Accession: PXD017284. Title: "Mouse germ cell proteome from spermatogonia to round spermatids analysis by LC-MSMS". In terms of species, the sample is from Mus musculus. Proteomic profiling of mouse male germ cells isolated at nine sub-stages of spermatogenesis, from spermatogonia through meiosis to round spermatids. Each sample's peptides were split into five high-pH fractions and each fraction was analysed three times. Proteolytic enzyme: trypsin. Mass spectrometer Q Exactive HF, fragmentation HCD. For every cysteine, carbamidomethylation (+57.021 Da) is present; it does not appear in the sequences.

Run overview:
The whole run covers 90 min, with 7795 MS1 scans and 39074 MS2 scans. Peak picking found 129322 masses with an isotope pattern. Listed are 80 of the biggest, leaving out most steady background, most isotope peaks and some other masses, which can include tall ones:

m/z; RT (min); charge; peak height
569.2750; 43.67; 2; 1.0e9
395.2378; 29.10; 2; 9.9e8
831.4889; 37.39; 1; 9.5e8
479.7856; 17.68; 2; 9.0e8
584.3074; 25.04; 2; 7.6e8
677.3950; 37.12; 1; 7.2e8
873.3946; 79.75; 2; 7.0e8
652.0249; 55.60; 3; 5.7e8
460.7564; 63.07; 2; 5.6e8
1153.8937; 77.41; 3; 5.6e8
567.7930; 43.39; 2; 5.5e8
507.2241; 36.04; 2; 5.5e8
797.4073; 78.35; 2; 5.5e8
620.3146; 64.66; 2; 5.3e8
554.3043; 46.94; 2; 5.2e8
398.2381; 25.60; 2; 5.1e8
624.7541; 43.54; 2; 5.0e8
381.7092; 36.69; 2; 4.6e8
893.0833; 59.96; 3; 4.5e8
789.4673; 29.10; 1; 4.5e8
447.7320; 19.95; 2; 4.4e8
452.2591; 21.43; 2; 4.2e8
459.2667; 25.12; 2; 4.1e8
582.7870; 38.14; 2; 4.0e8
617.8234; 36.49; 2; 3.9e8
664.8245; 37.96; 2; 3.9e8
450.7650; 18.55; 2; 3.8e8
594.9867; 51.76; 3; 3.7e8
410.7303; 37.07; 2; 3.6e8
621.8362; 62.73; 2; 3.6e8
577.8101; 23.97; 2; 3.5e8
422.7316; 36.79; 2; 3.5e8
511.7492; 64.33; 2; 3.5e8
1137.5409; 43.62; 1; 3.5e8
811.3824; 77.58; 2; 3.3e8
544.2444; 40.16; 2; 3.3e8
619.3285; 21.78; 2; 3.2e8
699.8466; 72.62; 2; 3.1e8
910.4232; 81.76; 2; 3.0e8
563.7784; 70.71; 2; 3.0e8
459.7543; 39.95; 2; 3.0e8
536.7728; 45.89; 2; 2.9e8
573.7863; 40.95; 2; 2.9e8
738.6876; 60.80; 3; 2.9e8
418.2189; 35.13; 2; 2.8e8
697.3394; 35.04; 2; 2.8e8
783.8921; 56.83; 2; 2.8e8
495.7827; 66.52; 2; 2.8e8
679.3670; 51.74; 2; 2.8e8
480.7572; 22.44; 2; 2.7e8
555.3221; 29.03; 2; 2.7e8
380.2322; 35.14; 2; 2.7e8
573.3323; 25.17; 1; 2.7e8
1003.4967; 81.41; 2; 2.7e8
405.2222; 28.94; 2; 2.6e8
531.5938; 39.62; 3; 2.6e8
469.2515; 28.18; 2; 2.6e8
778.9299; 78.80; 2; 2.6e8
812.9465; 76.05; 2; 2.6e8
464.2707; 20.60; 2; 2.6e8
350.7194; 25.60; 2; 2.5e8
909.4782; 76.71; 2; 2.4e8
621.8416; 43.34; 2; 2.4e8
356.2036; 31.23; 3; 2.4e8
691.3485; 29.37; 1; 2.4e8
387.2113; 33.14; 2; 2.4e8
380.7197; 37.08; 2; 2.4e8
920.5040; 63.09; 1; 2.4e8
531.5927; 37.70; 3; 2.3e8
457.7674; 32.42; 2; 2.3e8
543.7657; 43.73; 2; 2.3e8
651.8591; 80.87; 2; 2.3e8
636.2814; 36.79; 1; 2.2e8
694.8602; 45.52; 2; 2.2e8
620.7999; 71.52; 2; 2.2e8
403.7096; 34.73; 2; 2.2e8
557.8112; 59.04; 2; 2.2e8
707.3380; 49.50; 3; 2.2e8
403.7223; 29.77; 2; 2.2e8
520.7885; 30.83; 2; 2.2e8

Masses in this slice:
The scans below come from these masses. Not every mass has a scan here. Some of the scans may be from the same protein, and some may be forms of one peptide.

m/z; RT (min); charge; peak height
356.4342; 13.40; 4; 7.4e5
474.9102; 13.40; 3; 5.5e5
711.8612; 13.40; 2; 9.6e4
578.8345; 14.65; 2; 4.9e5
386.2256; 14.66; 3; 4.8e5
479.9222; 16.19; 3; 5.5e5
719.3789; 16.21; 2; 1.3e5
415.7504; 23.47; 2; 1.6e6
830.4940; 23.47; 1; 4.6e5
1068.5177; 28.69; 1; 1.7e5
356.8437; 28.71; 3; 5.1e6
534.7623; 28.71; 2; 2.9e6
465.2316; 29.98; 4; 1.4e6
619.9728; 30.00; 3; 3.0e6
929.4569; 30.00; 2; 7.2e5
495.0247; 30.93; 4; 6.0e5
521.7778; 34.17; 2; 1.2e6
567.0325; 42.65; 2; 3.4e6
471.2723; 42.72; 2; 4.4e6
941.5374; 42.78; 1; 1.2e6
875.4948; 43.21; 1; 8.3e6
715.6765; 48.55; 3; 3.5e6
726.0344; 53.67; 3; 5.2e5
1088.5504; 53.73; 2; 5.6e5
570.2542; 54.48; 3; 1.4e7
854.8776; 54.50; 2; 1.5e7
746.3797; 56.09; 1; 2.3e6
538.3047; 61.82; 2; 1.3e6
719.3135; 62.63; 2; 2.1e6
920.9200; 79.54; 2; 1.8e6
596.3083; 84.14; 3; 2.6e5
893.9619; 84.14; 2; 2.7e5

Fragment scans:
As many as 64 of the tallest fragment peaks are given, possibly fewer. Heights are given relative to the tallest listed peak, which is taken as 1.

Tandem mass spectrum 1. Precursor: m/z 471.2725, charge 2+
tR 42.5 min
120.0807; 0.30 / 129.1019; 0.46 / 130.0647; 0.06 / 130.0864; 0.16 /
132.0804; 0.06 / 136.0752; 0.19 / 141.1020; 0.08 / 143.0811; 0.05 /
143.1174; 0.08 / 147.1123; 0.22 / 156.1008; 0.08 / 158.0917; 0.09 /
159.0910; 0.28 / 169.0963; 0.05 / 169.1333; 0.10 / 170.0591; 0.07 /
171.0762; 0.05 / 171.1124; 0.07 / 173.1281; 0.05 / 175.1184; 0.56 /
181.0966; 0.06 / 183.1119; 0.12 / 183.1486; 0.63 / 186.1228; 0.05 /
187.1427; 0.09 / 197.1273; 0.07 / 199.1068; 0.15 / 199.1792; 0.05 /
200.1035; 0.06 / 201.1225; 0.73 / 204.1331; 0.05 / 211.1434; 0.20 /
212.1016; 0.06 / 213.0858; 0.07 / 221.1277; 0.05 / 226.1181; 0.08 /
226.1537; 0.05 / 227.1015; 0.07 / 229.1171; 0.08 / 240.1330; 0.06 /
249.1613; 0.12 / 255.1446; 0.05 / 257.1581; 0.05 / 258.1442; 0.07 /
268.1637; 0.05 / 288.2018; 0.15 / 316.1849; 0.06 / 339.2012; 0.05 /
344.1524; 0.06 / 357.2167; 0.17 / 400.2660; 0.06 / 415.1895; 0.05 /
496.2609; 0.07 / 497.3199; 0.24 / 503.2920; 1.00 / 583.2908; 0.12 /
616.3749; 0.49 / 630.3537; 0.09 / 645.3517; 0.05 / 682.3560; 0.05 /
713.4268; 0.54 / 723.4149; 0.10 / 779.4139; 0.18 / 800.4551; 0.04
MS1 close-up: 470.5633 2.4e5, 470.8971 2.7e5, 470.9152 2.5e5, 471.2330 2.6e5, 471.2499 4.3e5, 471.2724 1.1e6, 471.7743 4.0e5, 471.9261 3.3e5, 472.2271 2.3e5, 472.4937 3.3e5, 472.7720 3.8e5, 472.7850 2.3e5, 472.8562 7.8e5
Match: DIPLGATVR
Probability correct: 98%
Assignments:
158.0917 y1-17
175.1184 y1
201.1225 a2
229.1171 b2
257.1581 y2-17
268.1637 int. PLG
339.2012 int. PLGA
357.2167 y7(2+)
503.2920 y5
616.3749 y6
713.4268 y7

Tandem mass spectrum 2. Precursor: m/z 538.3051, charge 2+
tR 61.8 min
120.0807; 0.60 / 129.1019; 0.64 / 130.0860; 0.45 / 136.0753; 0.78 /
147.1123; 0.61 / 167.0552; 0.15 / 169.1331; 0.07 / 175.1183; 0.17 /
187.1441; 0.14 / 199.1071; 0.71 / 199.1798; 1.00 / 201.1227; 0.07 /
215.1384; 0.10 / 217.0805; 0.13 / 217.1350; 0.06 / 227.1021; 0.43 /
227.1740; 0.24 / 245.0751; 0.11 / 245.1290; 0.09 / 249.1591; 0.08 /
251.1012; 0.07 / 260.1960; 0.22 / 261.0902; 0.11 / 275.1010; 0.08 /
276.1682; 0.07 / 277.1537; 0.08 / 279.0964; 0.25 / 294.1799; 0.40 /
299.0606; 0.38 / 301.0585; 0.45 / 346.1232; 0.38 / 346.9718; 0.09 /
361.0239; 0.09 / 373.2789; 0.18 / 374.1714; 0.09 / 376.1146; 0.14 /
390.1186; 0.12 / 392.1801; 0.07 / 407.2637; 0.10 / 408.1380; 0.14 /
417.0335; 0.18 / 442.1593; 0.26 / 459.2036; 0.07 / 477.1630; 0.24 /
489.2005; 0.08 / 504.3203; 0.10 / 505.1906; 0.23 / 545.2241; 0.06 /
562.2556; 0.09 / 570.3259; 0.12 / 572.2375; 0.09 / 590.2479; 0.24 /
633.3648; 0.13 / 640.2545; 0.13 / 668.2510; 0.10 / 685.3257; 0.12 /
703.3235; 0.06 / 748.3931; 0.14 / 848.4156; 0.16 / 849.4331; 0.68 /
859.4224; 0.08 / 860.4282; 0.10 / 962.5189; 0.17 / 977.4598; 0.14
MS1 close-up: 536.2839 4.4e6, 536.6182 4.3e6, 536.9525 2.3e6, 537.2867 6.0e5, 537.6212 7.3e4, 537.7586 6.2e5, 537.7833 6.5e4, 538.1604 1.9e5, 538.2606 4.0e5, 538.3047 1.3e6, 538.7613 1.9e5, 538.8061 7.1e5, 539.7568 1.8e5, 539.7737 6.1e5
Match: ILTDEMLLK
Probability correct: 99%
Assignments:
129.1019 y1-18
130.0860 y1-17
147.1123 y1
199.1798 a2
227.1740 b2
260.1960 y2
346.1232 int. TDE
373.2789 y3
374.1714 int. EML
376.1146 int. DEM
459.2036 int. LTDE
477.1630 int. TDEM
489.2005 int. DEML
504.3203 y4
633.3648 y5
685.3257 b6-18
703.3235 b6
748.3931 y6
849.4331 y7
962.5189 y8

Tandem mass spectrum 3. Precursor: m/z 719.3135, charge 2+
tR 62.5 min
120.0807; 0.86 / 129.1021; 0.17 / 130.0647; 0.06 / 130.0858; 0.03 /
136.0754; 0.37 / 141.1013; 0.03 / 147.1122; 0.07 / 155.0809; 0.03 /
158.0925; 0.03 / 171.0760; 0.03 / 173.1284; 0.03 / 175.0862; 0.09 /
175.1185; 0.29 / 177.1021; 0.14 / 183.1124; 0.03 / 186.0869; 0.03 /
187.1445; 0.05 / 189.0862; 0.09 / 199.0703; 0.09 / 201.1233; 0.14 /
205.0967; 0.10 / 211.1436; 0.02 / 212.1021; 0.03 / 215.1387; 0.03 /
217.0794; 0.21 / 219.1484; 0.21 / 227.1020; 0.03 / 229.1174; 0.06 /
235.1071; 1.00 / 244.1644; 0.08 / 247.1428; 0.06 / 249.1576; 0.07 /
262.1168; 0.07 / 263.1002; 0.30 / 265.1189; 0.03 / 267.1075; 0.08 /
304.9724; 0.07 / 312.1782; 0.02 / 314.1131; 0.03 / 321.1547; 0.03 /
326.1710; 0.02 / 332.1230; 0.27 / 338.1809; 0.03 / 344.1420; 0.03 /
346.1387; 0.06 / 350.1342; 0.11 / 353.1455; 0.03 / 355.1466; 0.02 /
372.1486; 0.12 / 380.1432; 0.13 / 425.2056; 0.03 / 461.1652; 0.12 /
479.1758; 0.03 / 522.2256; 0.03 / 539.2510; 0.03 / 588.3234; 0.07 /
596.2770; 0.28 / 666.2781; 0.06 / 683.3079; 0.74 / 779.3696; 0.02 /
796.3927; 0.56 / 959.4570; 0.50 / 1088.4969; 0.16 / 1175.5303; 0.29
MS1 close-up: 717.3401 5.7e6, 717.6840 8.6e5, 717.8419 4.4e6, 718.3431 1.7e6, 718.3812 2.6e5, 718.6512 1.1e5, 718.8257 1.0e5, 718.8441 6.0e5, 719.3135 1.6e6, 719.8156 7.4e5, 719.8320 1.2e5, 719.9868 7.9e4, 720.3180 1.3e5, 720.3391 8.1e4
Match: DFSEYLSGNSYR
Probability correct: 99%
Assignments:
120.0807 imm(F)
136.0754 imm(Y)
158.0925 y1-17
173.1284 int. LS-28
175.1185 y1
183.1124 int. LS-18
189.0862 int. SE-28
199.0703 int. SE-18
201.1233 int. LS
217.0794 int. SE
235.1071 a2
263.1002 b2
321.1547 y2-17
332.1230 b3-18
338.1809 y2
350.1342 b3
380.1432 int. SEY
461.1652 b4-18
479.1758 b4
522.2256 y4-17
539.2510 y4
596.2770 y5
666.2781 y6-17
683.3079 y6
779.3696 y7-17
796.3927 y7
959.4570 y8
1088.4969 y9
1175.5303 y10

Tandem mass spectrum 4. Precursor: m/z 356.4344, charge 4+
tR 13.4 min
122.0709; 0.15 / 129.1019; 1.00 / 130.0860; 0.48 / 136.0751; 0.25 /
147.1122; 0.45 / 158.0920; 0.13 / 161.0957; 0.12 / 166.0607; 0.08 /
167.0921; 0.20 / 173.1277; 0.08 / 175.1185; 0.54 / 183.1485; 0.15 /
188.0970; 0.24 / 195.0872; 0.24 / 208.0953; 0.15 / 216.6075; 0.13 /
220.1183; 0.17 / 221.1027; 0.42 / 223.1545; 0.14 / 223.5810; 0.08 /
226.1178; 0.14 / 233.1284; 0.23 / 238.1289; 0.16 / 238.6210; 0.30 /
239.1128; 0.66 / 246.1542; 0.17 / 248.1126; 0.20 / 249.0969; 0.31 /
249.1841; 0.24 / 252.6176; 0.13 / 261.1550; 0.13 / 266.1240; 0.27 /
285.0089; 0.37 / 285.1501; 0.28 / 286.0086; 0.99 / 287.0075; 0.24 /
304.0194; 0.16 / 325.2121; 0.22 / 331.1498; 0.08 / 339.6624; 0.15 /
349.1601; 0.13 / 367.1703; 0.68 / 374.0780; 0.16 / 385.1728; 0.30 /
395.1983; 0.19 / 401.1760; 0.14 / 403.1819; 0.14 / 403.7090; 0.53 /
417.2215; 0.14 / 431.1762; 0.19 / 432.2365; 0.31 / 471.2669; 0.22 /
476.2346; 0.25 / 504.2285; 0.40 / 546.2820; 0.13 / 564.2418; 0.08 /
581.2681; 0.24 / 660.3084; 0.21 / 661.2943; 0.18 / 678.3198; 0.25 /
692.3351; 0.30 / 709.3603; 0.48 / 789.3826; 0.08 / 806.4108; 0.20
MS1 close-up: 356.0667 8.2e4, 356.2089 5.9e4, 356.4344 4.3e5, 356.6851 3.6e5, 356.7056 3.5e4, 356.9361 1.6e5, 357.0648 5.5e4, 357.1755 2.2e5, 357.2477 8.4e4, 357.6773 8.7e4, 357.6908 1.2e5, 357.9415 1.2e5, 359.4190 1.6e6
Match: THQHIPYRENK
Probability correct: 99%
Assignments:
129.1019 y1-18
130.0860 y1-17
136.0751 imm(Y)
147.1122 y1
221.1027 b2-18
239.1128 b2
252.6176 b4(2+)
261.1550 y2
349.1601 b3-18
367.1703 b3
395.1983 y6-17(2+)
403.1819 int. HQH
403.7090 y6(2+)
417.2215 int. PYR
476.2346 a4
504.2285 b4
660.3084 int. PYREN
692.3351 y5-17
709.3603 y5
789.3826 y6-17
806.4108 y6

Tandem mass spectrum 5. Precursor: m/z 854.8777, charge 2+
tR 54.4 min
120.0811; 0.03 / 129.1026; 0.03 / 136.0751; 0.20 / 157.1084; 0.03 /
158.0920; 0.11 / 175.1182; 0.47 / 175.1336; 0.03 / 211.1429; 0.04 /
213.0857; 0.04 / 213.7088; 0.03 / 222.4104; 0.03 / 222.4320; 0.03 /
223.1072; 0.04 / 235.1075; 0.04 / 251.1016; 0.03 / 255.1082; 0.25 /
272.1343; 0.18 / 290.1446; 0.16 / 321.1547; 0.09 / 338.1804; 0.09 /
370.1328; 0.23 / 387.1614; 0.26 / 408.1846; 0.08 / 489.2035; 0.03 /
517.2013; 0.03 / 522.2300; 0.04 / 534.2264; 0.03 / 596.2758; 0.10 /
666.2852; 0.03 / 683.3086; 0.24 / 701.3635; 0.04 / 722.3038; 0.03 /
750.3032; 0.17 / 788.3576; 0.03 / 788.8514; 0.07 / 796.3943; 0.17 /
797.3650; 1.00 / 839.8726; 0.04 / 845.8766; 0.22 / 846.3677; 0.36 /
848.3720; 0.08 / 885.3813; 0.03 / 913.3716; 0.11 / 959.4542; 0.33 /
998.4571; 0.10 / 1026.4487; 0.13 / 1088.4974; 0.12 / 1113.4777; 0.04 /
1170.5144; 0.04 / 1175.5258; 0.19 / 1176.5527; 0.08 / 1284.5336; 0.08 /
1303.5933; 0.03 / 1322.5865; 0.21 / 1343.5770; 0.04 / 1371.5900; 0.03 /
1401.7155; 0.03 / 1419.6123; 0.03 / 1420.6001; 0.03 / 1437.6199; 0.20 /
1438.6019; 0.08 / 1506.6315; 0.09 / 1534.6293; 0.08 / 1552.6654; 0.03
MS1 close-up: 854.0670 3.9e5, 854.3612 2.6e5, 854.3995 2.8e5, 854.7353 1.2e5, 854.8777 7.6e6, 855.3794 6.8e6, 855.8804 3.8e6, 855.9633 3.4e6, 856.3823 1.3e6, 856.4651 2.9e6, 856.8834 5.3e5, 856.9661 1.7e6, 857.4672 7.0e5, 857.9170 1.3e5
Against scan 3, this peptide measures about 271.13 Da heavier. Shared peaks include scan 3's y1, y2, y5, y6, y7, y8, y9 and y10. Moved by the same mass: scan 3's b2 to 534.2264 (b4 here), b4 to 750.3032 (b6 here).
Match: DRDFSEYLSGNSYR
Probability correct: 99%
Assignments:
120.0811 imm(F)
136.0751 imm(Y)
157.1084 y1-18
158.0920 y1-17
175.1182 y1
223.1072 int. SY-28
235.1075 int. FS
251.1016 int. SY
255.1082 b2-17
272.1343 b2
321.1547 y2-17
338.1804 y2
370.1328 b3-17
387.1614 b3
408.1846 y3-17
517.2013 b4-17
522.2300 y4-17
534.2264 b4
596.2758 y5
666.2852 y6-17
683.3086 y6
722.3038 a6
750.3032 b6
788.3576 y13-18(2+)
788.8514 y13-17(2+)
796.3943 y7
797.3650 y13(2+)
845.8766 prec-18(2+)
846.3677 prec-17(2+)
913.3716 b7
959.4542 y8
998.4571 a8
1026.4487 b8
1088.4974 y9
1113.4777 b9
1170.5144 b10
1175.5258 y10
1284.5336 b11
1322.5865 y11
1343.5770 a12
1371.5900 b12
1419.6123 y12-18
1420.6001 y12-17
1437.6199 y12
1534.6293 b13

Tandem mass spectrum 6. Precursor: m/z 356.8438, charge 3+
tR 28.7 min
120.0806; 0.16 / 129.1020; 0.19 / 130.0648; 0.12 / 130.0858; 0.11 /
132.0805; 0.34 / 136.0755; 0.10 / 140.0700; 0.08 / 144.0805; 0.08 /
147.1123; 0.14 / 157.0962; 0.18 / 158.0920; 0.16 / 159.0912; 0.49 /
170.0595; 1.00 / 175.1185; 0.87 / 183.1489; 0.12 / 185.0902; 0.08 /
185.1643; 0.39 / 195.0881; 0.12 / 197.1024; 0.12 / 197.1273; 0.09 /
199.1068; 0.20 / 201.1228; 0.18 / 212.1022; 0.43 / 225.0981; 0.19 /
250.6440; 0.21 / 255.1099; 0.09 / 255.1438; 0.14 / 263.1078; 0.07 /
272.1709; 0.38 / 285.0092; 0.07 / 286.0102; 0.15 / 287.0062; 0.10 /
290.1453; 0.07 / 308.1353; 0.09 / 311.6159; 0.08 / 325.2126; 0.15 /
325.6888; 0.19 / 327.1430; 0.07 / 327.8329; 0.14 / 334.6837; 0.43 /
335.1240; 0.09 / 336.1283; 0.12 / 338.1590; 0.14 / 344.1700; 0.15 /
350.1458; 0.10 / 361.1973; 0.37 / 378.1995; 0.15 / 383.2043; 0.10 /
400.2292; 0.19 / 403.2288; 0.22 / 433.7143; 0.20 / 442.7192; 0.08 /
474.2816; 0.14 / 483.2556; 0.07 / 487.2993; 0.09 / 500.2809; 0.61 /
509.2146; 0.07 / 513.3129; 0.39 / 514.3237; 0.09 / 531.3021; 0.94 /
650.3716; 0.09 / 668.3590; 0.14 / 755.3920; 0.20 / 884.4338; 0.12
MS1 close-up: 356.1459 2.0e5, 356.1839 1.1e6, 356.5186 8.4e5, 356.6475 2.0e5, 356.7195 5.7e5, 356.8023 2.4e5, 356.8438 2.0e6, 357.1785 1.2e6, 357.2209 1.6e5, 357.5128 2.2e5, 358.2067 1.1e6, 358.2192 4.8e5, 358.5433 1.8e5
Match: SPESHGLWR
Probability correct: 99%
Assignments:
157.0962 a2
158.0920 y1-17
159.0912 imm(W)
175.1185 y1
185.0902 b2
327.8329 y8(3+)
334.6837 y5(2+)
344.1700 y2-17
361.1973 y2
378.1995 y6(2+)
433.7143 y7-18(2+)
442.7192 y7(2+)
474.2816 y3
531.3021 y4
668.3590 y5
755.3920 y6
884.4338 y7

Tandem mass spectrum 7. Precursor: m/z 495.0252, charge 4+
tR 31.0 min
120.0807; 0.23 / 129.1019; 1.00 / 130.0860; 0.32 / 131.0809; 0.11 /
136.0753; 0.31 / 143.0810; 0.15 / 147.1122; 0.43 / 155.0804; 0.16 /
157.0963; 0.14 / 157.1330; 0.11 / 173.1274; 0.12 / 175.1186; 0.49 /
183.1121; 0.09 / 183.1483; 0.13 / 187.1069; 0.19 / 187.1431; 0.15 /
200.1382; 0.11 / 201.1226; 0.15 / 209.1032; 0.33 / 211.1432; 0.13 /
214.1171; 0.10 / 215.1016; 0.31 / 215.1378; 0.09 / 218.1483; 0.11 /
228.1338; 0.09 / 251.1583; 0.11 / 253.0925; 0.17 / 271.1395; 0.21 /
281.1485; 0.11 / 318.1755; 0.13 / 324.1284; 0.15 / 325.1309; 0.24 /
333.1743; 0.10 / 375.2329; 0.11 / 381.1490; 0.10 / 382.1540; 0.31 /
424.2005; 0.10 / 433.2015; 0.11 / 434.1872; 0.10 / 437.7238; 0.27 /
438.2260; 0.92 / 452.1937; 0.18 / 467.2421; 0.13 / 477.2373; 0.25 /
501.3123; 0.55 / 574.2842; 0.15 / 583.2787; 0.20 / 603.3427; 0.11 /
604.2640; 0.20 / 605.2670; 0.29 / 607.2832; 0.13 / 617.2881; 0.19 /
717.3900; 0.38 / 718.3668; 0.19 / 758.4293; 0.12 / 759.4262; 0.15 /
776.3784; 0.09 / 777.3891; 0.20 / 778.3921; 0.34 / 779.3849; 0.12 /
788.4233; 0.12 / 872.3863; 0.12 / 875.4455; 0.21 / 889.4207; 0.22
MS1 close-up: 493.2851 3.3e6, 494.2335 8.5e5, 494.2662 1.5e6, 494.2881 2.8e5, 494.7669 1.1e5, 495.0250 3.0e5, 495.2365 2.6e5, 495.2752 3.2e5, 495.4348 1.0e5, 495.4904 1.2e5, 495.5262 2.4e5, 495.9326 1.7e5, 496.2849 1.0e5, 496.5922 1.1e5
Match: AAALAHREEESLVVPTKR
Probability correct: 90%
Assignments:
143.0810 b2
175.1186 y1
214.1171 b3
251.1583 y4(2+)
501.3123 y4
574.2842 b11-18(2+)
583.2787 b11(2+)

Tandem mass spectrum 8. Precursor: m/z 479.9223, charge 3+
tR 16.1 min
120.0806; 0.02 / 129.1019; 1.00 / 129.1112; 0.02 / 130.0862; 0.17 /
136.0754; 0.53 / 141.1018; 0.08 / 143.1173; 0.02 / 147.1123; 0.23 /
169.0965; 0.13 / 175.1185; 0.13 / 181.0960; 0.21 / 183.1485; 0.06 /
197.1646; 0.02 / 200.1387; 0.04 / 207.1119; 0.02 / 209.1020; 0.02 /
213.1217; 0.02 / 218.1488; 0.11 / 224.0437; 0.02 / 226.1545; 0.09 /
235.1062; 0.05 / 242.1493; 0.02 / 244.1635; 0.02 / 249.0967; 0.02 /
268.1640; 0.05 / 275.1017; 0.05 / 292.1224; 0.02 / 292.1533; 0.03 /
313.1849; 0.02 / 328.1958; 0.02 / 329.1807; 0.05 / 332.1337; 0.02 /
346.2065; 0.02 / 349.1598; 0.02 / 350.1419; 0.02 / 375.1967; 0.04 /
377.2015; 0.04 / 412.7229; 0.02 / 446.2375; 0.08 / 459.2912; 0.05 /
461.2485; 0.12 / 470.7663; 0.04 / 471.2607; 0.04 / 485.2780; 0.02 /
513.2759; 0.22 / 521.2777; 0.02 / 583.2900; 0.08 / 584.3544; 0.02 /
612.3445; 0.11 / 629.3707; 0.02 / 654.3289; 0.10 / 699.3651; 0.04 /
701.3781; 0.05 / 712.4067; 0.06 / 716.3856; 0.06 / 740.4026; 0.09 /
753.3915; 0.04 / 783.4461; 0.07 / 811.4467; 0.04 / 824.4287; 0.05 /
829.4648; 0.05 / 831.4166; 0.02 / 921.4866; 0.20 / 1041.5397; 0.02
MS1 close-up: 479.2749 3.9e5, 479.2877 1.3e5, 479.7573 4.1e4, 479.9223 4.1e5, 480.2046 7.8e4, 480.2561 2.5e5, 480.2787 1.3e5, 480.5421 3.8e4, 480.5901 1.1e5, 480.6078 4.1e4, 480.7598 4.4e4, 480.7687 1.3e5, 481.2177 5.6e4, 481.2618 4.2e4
Match: YQPKPAVAHAAER
Probability correct: 99%
Assignments:
129.1112 imm(R)
136.0754 imm(Y)
175.1185 y1
242.1493 int. AVA
268.1640 int. PAV
275.1017 b2-17
292.1533 y5(2+)
375.1967 y3
377.2015 y7(2+)
412.7229 y8(2+)
446.2375 y4
461.2485 y9(2+)
583.2900 y5
654.3289 y6
753.3915 y7
824.4287 y8
921.4866 y9

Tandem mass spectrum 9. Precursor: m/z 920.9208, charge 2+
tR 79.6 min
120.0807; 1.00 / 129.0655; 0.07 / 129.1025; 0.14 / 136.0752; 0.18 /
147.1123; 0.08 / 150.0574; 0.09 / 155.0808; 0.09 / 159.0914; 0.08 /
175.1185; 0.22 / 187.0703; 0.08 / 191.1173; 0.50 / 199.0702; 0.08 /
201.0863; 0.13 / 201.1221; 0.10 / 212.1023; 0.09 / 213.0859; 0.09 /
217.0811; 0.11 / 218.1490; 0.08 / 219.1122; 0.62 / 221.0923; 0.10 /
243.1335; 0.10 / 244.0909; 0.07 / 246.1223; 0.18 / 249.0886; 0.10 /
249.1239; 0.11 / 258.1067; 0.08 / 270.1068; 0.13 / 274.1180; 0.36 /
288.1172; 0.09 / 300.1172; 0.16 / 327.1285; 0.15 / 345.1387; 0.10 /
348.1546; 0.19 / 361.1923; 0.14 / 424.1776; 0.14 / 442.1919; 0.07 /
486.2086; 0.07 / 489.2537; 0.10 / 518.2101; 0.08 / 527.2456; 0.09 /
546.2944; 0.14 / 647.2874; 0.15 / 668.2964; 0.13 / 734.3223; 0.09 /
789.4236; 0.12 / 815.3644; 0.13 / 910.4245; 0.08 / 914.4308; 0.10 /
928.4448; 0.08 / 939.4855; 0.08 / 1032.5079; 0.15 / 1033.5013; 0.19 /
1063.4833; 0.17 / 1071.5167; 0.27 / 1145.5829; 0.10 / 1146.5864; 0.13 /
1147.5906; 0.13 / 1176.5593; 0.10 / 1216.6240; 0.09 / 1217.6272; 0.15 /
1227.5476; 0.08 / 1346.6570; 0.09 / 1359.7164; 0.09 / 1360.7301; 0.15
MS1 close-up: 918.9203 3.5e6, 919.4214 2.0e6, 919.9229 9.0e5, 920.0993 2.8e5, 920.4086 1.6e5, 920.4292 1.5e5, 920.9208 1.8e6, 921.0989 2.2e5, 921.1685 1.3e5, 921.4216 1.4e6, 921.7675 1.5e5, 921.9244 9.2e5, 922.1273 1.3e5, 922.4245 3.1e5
Match: FAESTEISELSHNFVM
Probability correct: 99%
Assignments:
120.0807 imm(F)
150.0574 y1
191.1173 a2
219.1122 b2
249.1239 y2
270.1068 int. AES-18
288.1172 int. AES
348.1546 b3
486.2086 int. SHNF
647.2874 y5
734.3223 y6
1063.4833 y9
1176.5593 y10

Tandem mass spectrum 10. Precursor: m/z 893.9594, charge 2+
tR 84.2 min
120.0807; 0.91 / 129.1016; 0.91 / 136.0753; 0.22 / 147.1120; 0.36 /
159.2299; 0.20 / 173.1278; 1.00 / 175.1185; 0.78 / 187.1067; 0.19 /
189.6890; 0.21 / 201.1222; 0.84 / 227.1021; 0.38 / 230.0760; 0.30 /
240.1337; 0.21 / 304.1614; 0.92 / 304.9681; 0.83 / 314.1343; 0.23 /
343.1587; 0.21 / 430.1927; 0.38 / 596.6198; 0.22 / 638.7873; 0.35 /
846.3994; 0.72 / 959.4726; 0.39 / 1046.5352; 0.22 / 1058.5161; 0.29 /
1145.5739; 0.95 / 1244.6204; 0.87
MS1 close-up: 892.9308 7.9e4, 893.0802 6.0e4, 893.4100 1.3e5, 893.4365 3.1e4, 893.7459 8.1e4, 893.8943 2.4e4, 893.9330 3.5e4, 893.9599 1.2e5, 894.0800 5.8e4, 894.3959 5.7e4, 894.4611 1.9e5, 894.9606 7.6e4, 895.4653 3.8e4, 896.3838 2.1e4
Match: TVNDIVSVLLNAEDER
Probability correct: 90%
Assignments:
173.1278 a2
175.1185 y1
187.1067 int. VS
201.1222 b2
230.0760 int. ND
304.1614 y2
343.1587 int. NDI
430.1927 b4
846.3994 y7
959.4726 y8
1145.5739 y10

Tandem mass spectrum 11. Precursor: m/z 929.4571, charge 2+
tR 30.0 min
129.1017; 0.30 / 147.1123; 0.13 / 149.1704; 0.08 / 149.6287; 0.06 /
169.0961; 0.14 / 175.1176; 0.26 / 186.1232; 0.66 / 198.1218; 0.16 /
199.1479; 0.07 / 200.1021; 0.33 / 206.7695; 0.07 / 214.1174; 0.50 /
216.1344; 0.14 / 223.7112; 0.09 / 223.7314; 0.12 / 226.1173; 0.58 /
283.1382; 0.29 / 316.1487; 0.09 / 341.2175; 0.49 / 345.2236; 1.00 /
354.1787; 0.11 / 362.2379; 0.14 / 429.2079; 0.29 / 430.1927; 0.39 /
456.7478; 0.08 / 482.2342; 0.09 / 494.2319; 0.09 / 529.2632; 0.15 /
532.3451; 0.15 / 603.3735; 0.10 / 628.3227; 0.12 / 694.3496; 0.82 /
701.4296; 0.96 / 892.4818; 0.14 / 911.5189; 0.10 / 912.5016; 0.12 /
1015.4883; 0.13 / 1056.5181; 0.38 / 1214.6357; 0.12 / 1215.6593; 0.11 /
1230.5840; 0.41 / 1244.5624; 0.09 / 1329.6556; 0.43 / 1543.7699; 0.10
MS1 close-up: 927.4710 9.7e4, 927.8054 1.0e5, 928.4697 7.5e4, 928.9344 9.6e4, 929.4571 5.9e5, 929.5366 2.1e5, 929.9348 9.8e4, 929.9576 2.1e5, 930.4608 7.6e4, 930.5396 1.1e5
Match: NVTDVVNTCHDAGISKK
Probability correct: 99%
Assignments:
129.1017 y1-18
147.1123 y1
186.1232 a2
214.1174 b2
316.1487 int. VTD
362.2379 y3
430.1927 b4
529.2632 b5
532.3451 y5
603.3735 y6
628.3227 b6
1015.4883 y9
1230.5840 y11
1329.6556 y12
1543.7699 y14

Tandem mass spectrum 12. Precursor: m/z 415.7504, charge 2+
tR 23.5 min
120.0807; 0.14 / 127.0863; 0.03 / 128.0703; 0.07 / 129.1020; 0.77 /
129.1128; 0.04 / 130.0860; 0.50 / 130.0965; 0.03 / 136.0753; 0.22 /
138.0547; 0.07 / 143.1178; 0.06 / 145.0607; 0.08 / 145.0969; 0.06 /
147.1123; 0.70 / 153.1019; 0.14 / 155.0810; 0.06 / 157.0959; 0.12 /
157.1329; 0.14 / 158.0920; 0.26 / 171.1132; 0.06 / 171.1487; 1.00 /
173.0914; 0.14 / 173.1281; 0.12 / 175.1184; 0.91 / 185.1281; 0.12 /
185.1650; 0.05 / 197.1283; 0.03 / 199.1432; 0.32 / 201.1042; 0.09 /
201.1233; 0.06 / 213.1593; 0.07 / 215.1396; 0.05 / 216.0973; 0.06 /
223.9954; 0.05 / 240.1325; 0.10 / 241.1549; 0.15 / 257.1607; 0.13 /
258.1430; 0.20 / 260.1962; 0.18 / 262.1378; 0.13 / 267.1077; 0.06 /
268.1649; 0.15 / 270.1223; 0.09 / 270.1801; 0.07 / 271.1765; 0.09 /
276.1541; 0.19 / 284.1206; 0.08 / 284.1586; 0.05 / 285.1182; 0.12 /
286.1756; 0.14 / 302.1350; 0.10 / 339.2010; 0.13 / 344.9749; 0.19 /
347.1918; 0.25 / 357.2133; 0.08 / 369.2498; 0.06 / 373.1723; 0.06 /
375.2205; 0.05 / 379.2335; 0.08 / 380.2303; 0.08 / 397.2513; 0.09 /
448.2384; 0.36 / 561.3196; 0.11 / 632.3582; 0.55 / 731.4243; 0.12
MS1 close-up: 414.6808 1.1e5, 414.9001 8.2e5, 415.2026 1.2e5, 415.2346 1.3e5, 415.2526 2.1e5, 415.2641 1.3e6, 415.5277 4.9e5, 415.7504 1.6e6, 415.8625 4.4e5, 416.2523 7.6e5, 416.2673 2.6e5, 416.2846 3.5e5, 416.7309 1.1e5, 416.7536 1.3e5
Match: VVAITAEK
Probability correct: 99%
Assignments:
129.1020 y1-18
130.0860 y1-17
143.1178 int. VA-28
145.0969 int. TA-28
147.1123 y1
155.0810 int. TA-18
157.1329 int. AI-28
171.1132 int. VA
171.1487 a2
173.0914 int. TA
185.1281 int. AI
197.1283 int. IT-18
199.1432 b2
215.1396 int. IT
258.1430 y2-18
268.1649 int. AIT-18
270.1801 b3
276.1541 y2
284.1206 int. TAE-18
286.1756 int. AIT
302.1350 int. TAE
347.1918 y3
357.2133 y7-18(2+)
448.2384 y4
561.3196 y5
632.3582 y6
731.4243 y7

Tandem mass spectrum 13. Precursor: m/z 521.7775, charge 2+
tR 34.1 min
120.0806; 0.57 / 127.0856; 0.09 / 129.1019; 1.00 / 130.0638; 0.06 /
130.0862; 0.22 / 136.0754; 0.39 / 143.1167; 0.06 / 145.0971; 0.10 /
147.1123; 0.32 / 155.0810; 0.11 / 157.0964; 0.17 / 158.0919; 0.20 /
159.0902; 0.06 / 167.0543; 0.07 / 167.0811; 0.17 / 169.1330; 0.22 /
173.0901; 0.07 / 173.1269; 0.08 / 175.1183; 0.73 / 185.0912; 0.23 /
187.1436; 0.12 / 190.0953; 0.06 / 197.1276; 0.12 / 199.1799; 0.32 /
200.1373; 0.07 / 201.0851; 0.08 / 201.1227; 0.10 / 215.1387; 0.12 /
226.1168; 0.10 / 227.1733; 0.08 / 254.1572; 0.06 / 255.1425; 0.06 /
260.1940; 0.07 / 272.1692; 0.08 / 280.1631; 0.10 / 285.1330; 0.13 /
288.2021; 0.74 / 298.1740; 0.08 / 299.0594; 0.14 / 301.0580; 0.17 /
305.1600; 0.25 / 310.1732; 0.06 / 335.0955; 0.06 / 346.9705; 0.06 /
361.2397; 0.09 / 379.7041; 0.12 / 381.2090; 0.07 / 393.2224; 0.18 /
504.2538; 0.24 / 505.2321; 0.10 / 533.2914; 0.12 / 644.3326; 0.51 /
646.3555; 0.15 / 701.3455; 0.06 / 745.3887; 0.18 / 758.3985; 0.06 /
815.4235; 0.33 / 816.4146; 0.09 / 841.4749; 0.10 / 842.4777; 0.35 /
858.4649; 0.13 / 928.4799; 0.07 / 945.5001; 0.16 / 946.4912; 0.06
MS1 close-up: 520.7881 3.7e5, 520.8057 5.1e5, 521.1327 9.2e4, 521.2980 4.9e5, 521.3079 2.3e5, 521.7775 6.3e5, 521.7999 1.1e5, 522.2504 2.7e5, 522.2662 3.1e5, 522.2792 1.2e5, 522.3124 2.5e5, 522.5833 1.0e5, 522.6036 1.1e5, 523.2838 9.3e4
Match: PSLTPSGDLR
Probability correct: 99%
Assignments:
157.0964 a2
158.0919 y1-17
167.0811 b2-18
175.1183 y1
185.0912 b2
280.1631 b3-18
288.2021 y2
298.1740 b3
381.2090 b4-18
644.3326 y6
745.3887 y7
858.4649 y8
928.4799 y9-17
945.5001 y9

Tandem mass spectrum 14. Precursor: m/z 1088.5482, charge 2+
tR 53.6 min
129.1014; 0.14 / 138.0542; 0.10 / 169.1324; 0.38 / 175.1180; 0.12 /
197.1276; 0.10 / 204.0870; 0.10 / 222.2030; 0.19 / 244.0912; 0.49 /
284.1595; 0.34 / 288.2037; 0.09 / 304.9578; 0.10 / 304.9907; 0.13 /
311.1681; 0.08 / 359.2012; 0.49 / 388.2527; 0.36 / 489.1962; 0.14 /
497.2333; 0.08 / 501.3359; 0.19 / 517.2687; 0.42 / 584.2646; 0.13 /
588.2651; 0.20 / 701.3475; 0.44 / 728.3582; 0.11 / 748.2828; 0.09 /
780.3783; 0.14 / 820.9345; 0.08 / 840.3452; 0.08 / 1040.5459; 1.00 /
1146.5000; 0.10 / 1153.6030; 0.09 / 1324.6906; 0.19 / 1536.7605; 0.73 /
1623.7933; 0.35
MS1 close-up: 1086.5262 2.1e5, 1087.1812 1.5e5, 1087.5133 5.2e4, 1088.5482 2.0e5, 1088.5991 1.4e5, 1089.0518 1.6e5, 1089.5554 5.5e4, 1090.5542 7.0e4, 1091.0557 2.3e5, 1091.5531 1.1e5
Match: ENLPVSPDGNLPQQAVSAPSR
Probability correct: 90%
Assignments:
169.1324 int. PV-28
175.1180 y1
197.1276 int. PV
244.0912 b2
284.1595 int. PVS
359.2012 y3
497.2333 int. PDGNL
517.2687 y5
1040.5459 y10
1324.6906 y13
1536.7605 y15
1623.7933 y16

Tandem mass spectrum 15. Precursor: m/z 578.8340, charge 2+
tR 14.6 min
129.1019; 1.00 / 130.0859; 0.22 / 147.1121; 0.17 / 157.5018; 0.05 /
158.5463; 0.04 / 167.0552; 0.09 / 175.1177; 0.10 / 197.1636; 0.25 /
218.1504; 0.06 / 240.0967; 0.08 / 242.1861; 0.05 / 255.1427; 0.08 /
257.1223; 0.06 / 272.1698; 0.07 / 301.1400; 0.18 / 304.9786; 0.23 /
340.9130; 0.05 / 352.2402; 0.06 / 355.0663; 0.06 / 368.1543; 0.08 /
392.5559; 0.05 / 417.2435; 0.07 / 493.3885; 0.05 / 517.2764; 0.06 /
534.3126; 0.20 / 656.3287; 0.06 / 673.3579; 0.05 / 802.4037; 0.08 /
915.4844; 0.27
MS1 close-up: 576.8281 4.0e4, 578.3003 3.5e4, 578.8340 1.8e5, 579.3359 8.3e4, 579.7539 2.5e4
Match: KILEQQQAAK
Probability correct: 99%
Assignments:
129.1019 y1-18
130.0859 y1-17
147.1121 y1
218.1504 y2
242.1861 b2
417.2435 y4
656.3287 y6-17
673.3579 y6
802.4037 y7
915.4844 y8

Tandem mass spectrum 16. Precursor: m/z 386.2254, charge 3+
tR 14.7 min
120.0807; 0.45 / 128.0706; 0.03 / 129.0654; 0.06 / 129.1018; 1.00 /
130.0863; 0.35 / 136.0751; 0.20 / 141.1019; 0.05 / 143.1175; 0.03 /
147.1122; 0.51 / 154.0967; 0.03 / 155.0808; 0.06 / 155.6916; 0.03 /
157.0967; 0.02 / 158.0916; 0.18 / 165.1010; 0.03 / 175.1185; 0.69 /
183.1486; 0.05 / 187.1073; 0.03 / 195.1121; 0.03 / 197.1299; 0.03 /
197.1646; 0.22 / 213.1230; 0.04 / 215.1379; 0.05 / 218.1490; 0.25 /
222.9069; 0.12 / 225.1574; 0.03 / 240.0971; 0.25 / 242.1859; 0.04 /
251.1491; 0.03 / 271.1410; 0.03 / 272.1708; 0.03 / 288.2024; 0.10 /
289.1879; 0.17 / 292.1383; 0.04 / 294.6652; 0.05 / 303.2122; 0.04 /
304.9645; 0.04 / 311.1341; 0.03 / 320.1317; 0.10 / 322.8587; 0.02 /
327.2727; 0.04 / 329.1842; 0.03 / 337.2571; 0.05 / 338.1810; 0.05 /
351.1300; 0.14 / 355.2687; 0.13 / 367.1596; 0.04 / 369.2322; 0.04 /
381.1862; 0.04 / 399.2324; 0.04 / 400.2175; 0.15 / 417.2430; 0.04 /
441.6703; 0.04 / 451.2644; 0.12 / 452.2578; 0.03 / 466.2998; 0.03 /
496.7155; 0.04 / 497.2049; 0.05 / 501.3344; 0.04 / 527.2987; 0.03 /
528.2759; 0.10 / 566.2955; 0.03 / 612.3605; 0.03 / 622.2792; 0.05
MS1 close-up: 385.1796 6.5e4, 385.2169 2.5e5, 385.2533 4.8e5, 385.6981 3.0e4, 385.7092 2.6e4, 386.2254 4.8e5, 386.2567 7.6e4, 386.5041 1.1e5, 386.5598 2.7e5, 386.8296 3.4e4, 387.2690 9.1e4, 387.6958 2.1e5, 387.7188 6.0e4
The same neutral mass as scan 15, at another charge and at about the same time. The peaks in common include scan 15's b2, y1, y2 and y4.
Match: KILEQQQAAK
Probability correct: 99%
Assignments:
129.1018 y1-18
130.0863 y1-17
147.1122 y1
218.1490 y2
225.1574 b2-17
242.1859 b2
271.1410 int. QAA
289.1879 y3
327.2727 a3
337.2571 b3-18
355.2687 b3
399.2324 y4-18
400.2175 y4-17
417.2430 y4
466.2998 b4-18
528.2759 y5-17
612.3605 b5

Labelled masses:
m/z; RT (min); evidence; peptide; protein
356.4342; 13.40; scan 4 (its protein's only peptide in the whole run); THQHIPYRENK; Csnk1d (or a close relative) (rests on one peptide)
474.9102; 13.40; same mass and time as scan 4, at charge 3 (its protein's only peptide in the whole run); THQHIPYRENK; Csnk1d (or a close relative) (rests on one peptide)
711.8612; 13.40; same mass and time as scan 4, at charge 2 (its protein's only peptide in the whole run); THQHIPYRENK; Csnk1d (or a close relative) (rests on one peptide)
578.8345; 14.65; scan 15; KILEQQQAAK; Uncharacterized protein C19orf47 homolog (Q8R3Y5)
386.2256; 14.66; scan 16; KILEQQQAAK; Uncharacterized protein C19orf47 homolog (Q8R3Y5)
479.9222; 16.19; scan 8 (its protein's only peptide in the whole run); YQPKPAVAHAAER; Ston2 (rests on one peptide)
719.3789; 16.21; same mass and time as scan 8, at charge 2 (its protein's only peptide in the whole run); YQPKPAVAHAAER; Ston2 (rests on one peptide)
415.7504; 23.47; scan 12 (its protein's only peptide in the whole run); VVAITAEK; Cpped1 (rests on one peptide)
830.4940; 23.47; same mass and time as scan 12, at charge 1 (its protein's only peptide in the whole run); VVAITAEK; Cpped1 (rests on one peptide)
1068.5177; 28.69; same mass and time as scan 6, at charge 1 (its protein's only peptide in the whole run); SPESHGLWR; Dnaaf2 (rests on one peptide)
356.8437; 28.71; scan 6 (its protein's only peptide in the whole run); SPESHGLWR; Dnaaf2 (rests on one peptide)
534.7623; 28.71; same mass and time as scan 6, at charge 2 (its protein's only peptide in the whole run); SPESHGLWR; Dnaaf2 (rests on one peptide)
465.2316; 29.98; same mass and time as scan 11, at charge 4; NVTDVVNTCHDAGISKK; Rtcb
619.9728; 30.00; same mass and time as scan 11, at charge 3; NVTDVVNTCHDAGISKK; Rtcb
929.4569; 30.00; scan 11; NVTDVVNTCHDAGISKK; Rtcb
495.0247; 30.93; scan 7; AAALAHREEESLVVPTKR; Uncharacterized protein C19orf47 homolog (Q8R3Y5)
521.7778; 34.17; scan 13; PSLTPSGDLR; Nup153
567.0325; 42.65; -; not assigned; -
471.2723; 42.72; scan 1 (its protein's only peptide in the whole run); DIPLGATVR; Pals1 (rests on one peptide)
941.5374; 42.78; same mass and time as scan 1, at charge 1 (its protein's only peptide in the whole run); DIPLGATVR; Pals1 (rests on one peptide)
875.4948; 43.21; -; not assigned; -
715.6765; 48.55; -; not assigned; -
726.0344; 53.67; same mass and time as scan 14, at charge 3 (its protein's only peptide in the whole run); ENLPVSPDGNLPQQAVSAPSR; Tp53bp2 (rests on one peptide)
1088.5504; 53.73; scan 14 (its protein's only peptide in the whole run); ENLPVSPDGNLPQQAVSAPSR; Tp53bp2 (rests on one peptide)
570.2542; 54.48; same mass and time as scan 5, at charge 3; DRDFSEYLSGNSYR; Rbmyf9 (or a close relative)
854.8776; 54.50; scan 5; DRDFSEYLSGNSYR; Rbmyf9 (or a close relative)
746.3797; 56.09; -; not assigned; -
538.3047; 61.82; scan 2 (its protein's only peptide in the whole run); ILTDEMLLK; Gpatch4 (rests on one peptide)
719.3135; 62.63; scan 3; DFSEYLSGNSYR; Rbmyf9 (or a close relative)
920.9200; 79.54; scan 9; FAESTEISELSHNFVM; Txndc12
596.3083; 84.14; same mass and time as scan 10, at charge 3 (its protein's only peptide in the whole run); TVNDIVSVLLNAEDER; Birc2 (rests on one peptide)
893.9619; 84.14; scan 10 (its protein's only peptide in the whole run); TVNDIVSVLLNAEDER; Birc2 (rests on one peptide)

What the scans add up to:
- Scans 3 and 5: 2 peptides of RNA-binding motif protein, Y chromosome, family 9 (Rbmyf9, Q60990). These scans cover residues 256-269 of its 380 residues. Each could also come from a close relative.
- Scans 7, 15 and 16: 2 peptides of Uncharacterized protein C19orf47 homolog (Q8R3Y5). These scans cover residues 172-189 and 214-223 of its 413 residues.